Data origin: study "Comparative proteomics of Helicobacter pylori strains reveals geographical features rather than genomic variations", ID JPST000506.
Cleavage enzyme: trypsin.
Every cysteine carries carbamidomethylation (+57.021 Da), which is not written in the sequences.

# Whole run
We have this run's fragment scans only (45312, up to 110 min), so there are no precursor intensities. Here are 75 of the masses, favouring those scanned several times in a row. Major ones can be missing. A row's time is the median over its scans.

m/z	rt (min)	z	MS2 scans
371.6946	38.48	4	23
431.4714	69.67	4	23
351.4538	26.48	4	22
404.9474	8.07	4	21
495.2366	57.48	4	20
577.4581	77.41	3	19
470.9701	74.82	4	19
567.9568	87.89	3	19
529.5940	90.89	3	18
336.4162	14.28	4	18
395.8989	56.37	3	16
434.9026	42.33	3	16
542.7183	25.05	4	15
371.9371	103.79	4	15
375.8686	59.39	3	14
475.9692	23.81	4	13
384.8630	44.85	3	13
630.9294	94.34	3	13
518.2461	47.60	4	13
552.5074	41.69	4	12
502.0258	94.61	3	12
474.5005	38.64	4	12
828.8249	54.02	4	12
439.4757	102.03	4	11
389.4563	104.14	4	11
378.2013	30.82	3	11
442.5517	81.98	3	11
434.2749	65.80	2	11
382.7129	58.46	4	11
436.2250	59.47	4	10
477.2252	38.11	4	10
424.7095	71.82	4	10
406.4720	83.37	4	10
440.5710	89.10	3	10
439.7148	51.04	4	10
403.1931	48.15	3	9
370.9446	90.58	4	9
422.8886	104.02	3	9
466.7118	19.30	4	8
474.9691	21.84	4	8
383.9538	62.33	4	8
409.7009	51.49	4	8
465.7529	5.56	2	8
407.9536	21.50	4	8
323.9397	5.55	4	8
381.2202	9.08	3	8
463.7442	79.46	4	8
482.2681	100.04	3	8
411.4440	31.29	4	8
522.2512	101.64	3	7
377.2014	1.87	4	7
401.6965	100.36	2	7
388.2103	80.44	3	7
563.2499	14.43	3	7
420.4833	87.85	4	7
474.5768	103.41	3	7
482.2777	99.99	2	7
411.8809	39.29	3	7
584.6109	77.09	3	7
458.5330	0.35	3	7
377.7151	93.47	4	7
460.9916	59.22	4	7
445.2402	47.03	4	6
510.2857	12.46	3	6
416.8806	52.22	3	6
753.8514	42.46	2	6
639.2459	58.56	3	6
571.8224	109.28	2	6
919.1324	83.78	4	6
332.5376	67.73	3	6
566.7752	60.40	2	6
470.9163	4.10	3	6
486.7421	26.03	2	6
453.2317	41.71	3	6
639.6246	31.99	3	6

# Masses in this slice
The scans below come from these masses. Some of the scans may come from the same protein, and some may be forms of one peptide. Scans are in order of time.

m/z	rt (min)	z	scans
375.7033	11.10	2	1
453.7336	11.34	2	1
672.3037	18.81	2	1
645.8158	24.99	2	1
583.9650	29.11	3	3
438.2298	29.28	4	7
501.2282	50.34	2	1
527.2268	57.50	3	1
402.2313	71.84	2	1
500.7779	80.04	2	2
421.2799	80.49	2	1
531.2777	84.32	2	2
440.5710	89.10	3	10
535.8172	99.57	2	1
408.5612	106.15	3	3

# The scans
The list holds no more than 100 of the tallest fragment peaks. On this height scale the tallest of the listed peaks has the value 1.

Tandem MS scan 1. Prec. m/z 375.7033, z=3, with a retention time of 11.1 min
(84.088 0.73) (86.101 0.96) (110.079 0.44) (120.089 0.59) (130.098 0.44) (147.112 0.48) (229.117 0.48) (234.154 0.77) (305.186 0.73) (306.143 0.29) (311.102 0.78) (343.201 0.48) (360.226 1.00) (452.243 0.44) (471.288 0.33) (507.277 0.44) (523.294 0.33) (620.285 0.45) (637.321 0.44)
Hits: none found

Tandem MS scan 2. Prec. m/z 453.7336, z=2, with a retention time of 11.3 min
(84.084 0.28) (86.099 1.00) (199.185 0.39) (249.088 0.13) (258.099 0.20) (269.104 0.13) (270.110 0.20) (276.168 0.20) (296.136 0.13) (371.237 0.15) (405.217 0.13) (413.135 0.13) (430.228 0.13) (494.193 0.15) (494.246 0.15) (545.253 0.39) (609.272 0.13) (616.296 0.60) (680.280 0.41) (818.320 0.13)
Hits: unknown

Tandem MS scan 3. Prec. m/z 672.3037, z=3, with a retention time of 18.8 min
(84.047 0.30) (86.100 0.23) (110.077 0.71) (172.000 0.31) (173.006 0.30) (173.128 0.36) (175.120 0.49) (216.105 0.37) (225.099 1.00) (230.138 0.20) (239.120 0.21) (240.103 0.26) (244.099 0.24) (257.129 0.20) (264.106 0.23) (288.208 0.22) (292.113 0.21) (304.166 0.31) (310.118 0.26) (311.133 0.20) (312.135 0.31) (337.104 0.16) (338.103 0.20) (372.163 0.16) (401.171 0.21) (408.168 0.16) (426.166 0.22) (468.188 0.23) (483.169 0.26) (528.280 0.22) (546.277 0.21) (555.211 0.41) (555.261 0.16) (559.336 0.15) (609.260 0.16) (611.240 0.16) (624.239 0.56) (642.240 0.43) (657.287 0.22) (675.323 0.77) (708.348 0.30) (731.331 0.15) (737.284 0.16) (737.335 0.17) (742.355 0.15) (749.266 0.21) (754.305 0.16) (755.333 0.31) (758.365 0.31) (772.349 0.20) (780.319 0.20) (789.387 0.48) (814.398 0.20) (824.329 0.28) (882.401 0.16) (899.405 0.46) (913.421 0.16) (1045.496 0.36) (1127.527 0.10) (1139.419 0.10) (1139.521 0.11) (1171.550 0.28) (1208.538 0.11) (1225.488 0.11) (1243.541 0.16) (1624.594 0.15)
Hits: {"SHSNESLSQQQNEEIER": "high, 99%"}
Identified fragments:
| m/z | ion |
|---|---|
| 225.099 | b2 |
| 675.323 | y5 |
| 624.239 | b6-H2O |
| 175.120 | y1 |
| 789.387 | y6 |
| 899.405 | y7-H2O |
| 642.240 | b6 |
| 555.211 | b5 |
| 1045.496 | y8 |
| 312.135 | b3 |
| 755.333 | b7 |
| 304.166 | y2 |
| 468.188 | int(HSNE) |
| 528.280 | y4-H2O |
| 426.166 | b4 |
| 772.349 | y6-NH3 |
| 737.335 | b7-H2O |
| 408.168 | b4-H2O |
| 1243.541 | y10-NH3 |
| 1208.538 | b11-H2O |

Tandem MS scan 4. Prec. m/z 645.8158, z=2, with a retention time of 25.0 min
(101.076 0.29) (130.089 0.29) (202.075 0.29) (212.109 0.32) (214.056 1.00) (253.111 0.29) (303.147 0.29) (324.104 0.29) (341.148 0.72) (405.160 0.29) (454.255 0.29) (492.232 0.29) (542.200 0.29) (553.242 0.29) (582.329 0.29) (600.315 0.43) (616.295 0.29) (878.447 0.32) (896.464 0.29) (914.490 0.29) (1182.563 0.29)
Hits: none found

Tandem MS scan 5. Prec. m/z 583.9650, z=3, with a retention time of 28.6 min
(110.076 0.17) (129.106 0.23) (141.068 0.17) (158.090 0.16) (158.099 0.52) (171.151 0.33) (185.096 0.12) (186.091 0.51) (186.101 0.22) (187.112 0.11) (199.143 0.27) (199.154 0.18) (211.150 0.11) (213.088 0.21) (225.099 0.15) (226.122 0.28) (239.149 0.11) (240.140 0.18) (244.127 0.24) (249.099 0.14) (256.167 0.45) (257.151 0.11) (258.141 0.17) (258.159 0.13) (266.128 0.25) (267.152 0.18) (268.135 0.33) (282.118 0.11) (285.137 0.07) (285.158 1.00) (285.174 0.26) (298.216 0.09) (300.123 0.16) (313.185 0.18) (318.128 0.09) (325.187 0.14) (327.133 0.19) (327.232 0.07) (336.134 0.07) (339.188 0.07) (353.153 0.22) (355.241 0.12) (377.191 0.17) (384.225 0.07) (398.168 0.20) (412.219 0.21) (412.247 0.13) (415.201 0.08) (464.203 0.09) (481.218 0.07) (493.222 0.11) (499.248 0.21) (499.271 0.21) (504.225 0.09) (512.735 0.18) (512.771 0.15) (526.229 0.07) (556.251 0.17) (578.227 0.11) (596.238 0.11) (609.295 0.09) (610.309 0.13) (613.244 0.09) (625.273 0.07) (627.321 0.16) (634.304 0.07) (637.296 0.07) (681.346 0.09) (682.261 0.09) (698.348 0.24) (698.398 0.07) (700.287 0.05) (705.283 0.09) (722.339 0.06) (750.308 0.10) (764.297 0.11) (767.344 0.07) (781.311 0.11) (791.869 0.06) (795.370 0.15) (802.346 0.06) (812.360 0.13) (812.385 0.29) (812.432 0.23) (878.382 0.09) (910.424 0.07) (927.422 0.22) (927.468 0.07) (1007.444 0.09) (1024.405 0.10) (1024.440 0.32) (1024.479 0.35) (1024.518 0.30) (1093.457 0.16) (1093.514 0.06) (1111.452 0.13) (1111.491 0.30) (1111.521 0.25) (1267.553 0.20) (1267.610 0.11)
Hits: {"NAVVVGVSPDNAQSHQK": "high, 99%"}
Identified fragments:
| m/z | ion |
|---|---|
| 285.158 | b3 |
| 256.167 | int(VVG) |
| 1024.479 | y9 |
| 812.385 | y7 |
| 1111.521 | y10 |
| 698.348 | y6 |
| 244.127 | int(GVS) |
| 927.422 | y8 |
| 499.271 | y4 |
| 398.168 | int(PDNA) |
| 512.735 | y9++ |
| 556.251 | y10++ |
| 258.141 | y2-NH3 |
| 627.321 | y5 |
| 158.090 | a2 |
| 795.370 | y7-NH3 |
| 1267.610 | y12 |
| 504.225 | y9-NH3++ |
| 1007.444 | y9-NH3 |
| 634.304 | y12++ |
| 526.229 | int(PDNAQ) |
| 384.225 | b4 |
| 481.218 | int(QSHQ) |
| 1093.514 | y10-H2O |

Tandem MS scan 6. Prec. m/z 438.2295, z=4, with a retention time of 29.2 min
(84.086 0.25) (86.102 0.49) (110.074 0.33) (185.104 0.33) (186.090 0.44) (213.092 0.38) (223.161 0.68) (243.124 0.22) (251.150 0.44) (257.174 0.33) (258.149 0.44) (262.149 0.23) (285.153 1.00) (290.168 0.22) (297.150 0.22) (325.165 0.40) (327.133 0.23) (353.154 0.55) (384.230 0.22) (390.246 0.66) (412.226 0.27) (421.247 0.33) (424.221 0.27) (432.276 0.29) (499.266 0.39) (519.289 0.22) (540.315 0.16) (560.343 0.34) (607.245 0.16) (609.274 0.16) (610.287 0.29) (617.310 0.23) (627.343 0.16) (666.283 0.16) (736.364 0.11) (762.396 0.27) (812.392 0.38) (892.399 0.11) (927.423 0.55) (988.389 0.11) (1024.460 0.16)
Same neutral mass as scan 5, in a different charge state. Shared peaks include scan 5's b3, b4, y4, y7 and y8.
Hits: {"NAVVVGVSPDNAQSHQK": "high, 99%"}
Identified fragments:
| m/z | ion |
|---|---|
| 285.153 | b3 |
| 353.154 | int(QSH) |
| 927.423 | y8 |
| 186.090 | b2 |
| 258.149 | y2-NH3 |
| 499.266 | y4 |
| 812.392 | y7 |
| 110.074 | H immonium |
| 610.287 | y5-NH3 |
| 412.226 | y3 |
| 384.230 | b4 |
| 540.315 | b6 |

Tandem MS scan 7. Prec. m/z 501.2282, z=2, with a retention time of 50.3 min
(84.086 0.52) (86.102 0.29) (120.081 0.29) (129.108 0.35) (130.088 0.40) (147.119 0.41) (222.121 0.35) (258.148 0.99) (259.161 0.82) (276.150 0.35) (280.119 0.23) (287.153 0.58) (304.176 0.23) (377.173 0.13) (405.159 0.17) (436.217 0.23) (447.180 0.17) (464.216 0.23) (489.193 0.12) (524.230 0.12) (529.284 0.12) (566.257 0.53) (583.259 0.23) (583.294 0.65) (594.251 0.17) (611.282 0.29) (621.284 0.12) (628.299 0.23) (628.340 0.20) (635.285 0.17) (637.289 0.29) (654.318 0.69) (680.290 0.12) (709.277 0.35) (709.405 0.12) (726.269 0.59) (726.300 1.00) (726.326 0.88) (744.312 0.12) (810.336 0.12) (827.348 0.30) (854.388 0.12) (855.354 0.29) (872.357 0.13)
Hits: {"RFCFDEK": "fairly high, 90%"}
Identified fragments:
| m/z | ion |
|---|---|
| 726.300 | b5 |
| 258.148 | y2-H2O |
| 287.153 | b2-NH3 |
| 130.088 | y1-NH3 |
| 709.277 | b5-NH3 |
| 276.150 | y2 |
| 827.348 | y6-H2O |
| 611.282 | b4 |
| 120.081 | F immonium |
| 855.354 | b6 |
| 304.176 | b2 |
| 436.217 | a3 |
| 464.216 | b3 |
| 447.180 | b3-NH3 |
| 594.251 | b4-NH3 |

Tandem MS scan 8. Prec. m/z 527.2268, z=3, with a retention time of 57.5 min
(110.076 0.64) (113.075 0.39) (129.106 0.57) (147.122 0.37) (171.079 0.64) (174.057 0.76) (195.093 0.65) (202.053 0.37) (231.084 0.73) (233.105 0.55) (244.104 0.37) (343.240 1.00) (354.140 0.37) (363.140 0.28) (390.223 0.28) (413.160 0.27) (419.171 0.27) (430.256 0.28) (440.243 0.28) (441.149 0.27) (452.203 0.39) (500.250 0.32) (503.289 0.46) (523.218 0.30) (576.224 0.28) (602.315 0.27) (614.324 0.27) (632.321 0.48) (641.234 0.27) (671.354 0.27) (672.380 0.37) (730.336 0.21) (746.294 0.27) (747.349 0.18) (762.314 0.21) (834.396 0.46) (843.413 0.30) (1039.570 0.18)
Hits: {"DMGHYAASDEINEK": "fairly high, 90%"}
Identified fragments:
| m/z | ion |
|---|---|
| 632.321 | y5 |
| 503.289 | y4 |
| 834.396 | y7 |
| 413.160 | a4 |
| 441.149 | b4 |
| 614.324 | y5-H2O |
| 746.294 | b7 |
| 730.336 | y6-NH3 |
| 747.349 | y6 |

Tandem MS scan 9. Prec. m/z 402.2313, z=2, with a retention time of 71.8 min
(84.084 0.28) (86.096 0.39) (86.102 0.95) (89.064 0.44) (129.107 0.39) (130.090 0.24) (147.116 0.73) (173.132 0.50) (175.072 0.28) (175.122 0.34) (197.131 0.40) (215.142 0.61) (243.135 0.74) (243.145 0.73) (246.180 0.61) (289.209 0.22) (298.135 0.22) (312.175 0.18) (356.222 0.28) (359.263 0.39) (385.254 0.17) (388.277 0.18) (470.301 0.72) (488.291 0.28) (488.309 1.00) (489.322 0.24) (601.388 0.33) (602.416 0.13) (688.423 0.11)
Hits: {"DSLELVK": "fairly high, 95%"}
Identified fragments:
| m/z | ion |
|---|---|
| 488.309 | y4 |
| 470.301 | y4-H2O |
| 246.180 | y2 |
| 359.263 | y3 |
| 86.096 | L/I immonium |
| 601.388 | y5 |
| 175.072 | a2 |
| 298.135 | b3-H2O |
| 688.423 | y6 |

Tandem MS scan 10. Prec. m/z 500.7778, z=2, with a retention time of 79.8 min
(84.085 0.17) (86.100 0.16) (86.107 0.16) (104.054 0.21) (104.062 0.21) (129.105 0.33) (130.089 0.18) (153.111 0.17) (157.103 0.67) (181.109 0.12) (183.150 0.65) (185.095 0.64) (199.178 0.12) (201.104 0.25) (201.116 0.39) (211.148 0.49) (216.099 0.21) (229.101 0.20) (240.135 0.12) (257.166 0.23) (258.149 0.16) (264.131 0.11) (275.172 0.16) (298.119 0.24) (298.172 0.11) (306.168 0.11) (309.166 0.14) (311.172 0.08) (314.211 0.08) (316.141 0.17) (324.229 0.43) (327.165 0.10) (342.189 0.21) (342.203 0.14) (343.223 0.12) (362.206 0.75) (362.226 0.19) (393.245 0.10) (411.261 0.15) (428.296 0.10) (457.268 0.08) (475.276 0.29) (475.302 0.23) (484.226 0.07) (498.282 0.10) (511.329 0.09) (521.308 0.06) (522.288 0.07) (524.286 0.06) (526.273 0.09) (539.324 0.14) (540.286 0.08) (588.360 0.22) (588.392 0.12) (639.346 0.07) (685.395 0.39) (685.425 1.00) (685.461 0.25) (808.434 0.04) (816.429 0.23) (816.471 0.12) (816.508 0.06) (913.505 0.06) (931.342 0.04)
Hits: {"SPMPLISQK": "high, 99%"}
Identified fragments:
| m/z | ion |
|---|---|
| 685.425 | y6 |
| 362.206 | y3 |
| 185.095 | b2 |
| 324.229 | int(PLI) |
| 298.119 | b3-H2O |
| 588.360 | y5 |
| 104.054 | M immonium |
| 275.172 | y2 |
| 258.149 | y2-NH3 |
| 411.261 | int(PLIS) |
| 539.324 | int(PLISQ) |
| 816.471 | y7 |
| 526.273 | b5 |
| 314.211 | int(LIS) |
| 457.268 | y8++ |
| 639.346 | b6 |
| 913.505 | y8 |

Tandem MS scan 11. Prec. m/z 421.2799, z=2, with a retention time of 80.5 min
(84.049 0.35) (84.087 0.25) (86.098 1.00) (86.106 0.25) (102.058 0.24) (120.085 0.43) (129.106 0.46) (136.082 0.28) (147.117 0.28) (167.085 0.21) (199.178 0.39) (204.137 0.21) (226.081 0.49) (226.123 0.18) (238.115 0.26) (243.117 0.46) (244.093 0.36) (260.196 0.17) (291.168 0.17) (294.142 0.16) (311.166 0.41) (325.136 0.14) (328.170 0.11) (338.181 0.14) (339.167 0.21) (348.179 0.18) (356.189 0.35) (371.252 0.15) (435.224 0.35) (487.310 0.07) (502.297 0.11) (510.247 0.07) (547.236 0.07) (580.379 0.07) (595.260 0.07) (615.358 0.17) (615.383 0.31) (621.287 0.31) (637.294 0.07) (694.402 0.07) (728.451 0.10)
Hits: none found

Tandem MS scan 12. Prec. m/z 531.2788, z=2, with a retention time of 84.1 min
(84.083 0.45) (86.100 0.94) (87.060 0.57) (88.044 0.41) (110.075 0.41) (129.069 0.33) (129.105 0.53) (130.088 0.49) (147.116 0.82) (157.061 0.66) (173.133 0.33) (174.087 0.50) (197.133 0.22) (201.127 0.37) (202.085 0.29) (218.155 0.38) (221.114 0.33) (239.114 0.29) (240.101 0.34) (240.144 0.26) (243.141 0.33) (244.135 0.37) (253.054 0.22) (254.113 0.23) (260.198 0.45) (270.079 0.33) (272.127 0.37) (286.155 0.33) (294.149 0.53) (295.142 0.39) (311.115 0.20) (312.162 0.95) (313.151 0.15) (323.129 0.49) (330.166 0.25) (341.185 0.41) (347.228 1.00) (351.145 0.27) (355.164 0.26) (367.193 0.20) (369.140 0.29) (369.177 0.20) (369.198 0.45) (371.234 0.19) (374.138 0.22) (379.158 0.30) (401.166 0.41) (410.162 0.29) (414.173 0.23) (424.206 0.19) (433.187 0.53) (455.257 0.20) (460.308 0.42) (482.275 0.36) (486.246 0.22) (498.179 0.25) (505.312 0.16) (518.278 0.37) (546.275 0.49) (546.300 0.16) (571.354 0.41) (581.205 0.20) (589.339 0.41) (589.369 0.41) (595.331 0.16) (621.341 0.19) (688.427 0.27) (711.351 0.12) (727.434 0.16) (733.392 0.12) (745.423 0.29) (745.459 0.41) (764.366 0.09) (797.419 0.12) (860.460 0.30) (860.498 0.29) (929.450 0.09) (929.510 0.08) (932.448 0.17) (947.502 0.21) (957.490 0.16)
Hits: {"NSDGVEISLK": "high, 99%"}
Identified fragments:
| m/z | ion |
|---|---|
| 347.228 | y3 |
| 174.087 | a2 |
| 130.088 | y1-NH3 |
| 260.198 | y2 |
| 460.308 | y4 |
| 571.354 | y5-H2O |
| 745.459 | y7 |
| 860.460 | y8 |
| 202.085 | b2 |
| 688.427 | y6 |
| 374.138 | b4 |
| 947.502 | y9 |
| 727.434 | y7-H2O |
| 929.510 | y9-H2O |

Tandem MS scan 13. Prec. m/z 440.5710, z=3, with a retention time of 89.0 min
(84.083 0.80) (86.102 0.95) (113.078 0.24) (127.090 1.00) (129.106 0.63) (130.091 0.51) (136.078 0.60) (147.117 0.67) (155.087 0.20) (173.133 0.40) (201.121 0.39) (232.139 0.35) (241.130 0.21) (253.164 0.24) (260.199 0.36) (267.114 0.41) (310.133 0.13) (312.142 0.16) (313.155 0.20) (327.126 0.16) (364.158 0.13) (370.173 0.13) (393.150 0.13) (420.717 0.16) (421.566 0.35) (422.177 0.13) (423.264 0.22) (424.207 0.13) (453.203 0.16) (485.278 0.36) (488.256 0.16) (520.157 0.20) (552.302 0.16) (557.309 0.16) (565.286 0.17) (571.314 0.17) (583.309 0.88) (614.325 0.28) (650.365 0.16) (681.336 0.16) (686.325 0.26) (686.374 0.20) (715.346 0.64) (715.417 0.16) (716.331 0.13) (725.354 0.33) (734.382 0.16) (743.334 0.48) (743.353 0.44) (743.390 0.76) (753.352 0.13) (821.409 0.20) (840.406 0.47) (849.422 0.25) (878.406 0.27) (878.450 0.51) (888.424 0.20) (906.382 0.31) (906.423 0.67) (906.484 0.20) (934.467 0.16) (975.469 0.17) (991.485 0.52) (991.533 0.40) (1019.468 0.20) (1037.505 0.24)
Hits: {"GPGSALREEYLK": "fairly high, 90%"}
Identified fragments:
| m/z | ion |
|---|---|
| 583.309 | y10++ |
| 136.078 | Y immonium |
| 260.199 | y2 |
| 421.566 | y11+++ |
| 423.264 | y3 |
| 552.302 | y4 |
| 681.336 | y5 |
| 370.173 | b5 |

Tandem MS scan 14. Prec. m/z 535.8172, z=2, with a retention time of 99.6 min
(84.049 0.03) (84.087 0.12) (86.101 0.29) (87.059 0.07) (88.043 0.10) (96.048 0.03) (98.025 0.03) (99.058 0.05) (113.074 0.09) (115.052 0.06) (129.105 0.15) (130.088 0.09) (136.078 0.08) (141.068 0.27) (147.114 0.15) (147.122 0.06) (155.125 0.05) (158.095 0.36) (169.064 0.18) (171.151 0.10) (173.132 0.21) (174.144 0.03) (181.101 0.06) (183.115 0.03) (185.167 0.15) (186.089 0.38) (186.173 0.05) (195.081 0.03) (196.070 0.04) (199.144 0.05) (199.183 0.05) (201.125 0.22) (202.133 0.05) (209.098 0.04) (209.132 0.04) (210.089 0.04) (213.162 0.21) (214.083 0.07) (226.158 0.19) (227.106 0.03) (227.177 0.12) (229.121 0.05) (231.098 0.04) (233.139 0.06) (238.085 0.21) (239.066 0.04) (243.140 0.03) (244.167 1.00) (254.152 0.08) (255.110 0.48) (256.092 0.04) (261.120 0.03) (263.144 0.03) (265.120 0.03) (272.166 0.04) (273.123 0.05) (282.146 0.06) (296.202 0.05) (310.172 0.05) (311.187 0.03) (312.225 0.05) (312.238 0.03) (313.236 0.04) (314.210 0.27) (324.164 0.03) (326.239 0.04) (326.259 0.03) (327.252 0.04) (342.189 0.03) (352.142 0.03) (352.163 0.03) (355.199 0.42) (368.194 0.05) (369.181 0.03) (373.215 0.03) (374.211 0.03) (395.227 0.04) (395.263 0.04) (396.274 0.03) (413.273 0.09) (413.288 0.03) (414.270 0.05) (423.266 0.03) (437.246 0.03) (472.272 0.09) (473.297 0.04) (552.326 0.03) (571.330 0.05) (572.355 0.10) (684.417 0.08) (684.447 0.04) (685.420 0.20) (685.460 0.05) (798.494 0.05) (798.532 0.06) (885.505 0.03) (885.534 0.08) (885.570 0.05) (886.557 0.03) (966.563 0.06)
Hits: {"NASILVVEPK as its M+1 isotope": "fairly high, 90%"}
Identified fragments:
| m/z | ion |
|---|---|
| 244.167 | y2 |
| 255.110 | b3-H2O |
| 355.199 | y3-H2O |
| 186.089 | b2 |
| 158.095 | a2 |
| 314.210 | int(SIL) |
| 685.420 | y6 M+1 |
| 226.158 | y2-H2O |
| 169.064 | b2-NH3 |
| 129.105 | y1-H2O |
| 147.114 | y1 |
| 130.088 | y1-NH3 |
| 472.272 | y4 |
| 684.417 | y6 |
| 368.194 | b4-H2O |
| 273.123 | b3 |
| 256.092 | b3-NH3 |
| 369.181 | b4-NH3 |
| 373.215 | y3 |

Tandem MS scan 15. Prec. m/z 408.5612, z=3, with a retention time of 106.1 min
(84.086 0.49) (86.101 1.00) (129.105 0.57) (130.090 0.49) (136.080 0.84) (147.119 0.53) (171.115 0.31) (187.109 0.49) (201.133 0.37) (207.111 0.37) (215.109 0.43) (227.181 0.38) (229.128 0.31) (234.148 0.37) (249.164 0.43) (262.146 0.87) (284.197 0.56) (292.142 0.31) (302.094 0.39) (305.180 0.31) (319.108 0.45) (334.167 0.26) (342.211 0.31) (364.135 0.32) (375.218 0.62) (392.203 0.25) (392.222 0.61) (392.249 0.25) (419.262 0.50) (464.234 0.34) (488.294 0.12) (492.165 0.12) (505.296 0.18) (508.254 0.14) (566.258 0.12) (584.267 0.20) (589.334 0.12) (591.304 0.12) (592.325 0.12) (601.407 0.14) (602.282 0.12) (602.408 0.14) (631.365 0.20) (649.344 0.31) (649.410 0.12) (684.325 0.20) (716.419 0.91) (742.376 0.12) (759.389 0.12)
Hits: {"IGLYQGSLSASK": "high, 99%"}
Identified fragments:
| m/z | ion |
|---|---|
| 392.222 | y4 |
| 284.197 | b3 |
| 234.148 | y2 |
| 171.115 | b2 |
| 305.180 | y3 |
| 649.344 | y7 |
| 505.296 | y5 |
| 592.325 | y6 |
| 759.389 | y8-H2O |

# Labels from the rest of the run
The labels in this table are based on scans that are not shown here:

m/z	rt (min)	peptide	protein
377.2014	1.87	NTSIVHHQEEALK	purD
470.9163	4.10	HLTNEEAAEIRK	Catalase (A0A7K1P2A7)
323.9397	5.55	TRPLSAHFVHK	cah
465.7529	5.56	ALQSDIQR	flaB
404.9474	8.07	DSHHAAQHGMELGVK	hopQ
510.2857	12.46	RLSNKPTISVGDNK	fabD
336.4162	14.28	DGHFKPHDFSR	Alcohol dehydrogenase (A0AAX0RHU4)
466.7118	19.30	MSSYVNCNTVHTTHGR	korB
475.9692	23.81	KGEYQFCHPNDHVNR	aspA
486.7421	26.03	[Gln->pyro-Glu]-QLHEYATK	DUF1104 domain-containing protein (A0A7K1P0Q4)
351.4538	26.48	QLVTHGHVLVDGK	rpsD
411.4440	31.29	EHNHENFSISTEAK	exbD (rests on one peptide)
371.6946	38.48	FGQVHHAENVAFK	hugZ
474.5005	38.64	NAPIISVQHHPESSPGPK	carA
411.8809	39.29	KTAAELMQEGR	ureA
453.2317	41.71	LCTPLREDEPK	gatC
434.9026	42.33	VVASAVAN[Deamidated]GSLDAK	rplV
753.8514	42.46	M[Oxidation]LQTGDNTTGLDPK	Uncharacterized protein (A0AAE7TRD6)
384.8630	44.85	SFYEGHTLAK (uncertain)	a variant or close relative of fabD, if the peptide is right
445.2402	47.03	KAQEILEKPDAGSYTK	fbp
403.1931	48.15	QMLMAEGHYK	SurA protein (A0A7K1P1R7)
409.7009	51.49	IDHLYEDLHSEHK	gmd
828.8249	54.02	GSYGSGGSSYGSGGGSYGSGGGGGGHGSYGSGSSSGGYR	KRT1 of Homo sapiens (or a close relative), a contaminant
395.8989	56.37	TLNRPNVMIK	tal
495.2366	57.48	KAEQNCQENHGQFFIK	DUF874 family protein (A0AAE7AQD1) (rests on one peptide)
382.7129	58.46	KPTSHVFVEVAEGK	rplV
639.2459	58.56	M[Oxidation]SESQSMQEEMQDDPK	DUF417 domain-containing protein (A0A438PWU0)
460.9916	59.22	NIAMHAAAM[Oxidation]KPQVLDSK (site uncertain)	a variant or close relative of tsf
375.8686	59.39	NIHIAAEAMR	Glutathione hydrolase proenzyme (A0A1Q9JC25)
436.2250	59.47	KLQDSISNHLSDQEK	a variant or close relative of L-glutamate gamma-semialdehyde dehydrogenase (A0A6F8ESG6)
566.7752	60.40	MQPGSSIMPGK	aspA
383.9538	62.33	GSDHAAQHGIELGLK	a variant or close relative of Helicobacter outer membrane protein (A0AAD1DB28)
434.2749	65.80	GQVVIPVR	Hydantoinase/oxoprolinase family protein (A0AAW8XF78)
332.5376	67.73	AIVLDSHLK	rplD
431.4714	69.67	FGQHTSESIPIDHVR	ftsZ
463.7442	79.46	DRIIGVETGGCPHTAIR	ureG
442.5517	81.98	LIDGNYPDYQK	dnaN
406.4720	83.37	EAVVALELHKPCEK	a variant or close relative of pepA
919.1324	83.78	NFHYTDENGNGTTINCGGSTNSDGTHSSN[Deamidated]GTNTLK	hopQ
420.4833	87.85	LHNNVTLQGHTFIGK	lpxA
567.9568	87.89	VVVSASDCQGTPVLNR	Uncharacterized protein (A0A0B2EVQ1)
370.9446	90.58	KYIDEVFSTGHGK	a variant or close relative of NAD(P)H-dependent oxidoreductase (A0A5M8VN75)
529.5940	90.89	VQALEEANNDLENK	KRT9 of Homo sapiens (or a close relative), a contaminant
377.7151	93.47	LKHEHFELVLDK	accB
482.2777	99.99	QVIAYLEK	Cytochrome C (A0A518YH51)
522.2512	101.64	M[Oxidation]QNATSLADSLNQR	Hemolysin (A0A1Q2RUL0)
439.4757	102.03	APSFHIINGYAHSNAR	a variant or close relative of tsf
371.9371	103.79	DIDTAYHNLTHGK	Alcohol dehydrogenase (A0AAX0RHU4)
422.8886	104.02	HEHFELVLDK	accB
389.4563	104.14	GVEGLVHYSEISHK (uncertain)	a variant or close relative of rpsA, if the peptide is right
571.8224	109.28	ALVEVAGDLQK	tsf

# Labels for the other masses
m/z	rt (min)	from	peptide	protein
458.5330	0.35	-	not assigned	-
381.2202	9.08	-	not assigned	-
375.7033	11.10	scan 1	not assigned	-
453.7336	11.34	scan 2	not assigned	-
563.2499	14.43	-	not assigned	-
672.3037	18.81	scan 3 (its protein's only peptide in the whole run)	SHSNESLSQQQNEEIER	Nickel/cobalt efflux system (A0A1Q2QDZ8) (rests on one peptide)
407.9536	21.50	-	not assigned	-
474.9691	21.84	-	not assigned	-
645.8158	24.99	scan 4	not assigned	-
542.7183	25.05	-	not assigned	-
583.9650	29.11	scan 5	NAVVVGVSPDNAQSHQK	a variant or close relative of bcp
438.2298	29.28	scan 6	NAVVVGVSPDNAQSHQK	a variant or close relative of bcp
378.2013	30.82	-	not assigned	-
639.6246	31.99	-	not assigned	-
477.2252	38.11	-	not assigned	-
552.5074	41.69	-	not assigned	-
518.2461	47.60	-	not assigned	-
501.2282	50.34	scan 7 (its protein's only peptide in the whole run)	RFCFDEK	cmoA (rests on one peptide)
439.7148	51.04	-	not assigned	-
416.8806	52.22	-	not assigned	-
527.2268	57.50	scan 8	DMGHYAASDEINEK	Helix-turn-helix domain-containing protein (A0AB74KKF0)
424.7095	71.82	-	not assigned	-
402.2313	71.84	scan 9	DSLELVK	proC
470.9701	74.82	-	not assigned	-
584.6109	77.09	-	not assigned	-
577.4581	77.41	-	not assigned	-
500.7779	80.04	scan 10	SPMPLISQK	proC
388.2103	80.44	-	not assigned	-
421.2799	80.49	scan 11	not assigned	-
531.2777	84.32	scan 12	NSDGVEISLK	bcp
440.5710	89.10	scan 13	GPGSALREEYLK	ilvC
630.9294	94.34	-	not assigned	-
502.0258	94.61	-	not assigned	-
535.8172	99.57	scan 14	NASILVVEPK as its M+1 isotope	rpoBC
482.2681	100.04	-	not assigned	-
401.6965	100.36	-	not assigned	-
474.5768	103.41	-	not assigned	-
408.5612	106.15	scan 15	IGLYQGSLSASK	a variant or close relative of ilvC

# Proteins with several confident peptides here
- Scans 5, 6 and 12: 2 peptides of Putative peroxiredoxin bcp (bcp, P55979) or of its close relatives.
- Scans 9 and 10: 2 peptides of Pyrroline-5-carboxylate reductase (proC, A0A7K1P0S5). These scans cover residues 131-139 and 193-199 of its 264 residues.
- Scans 13 and 15: 2 peptides of Ketol-acid reductoisomerase (NADP(+)) (ilvC, O25097) or of its close relatives.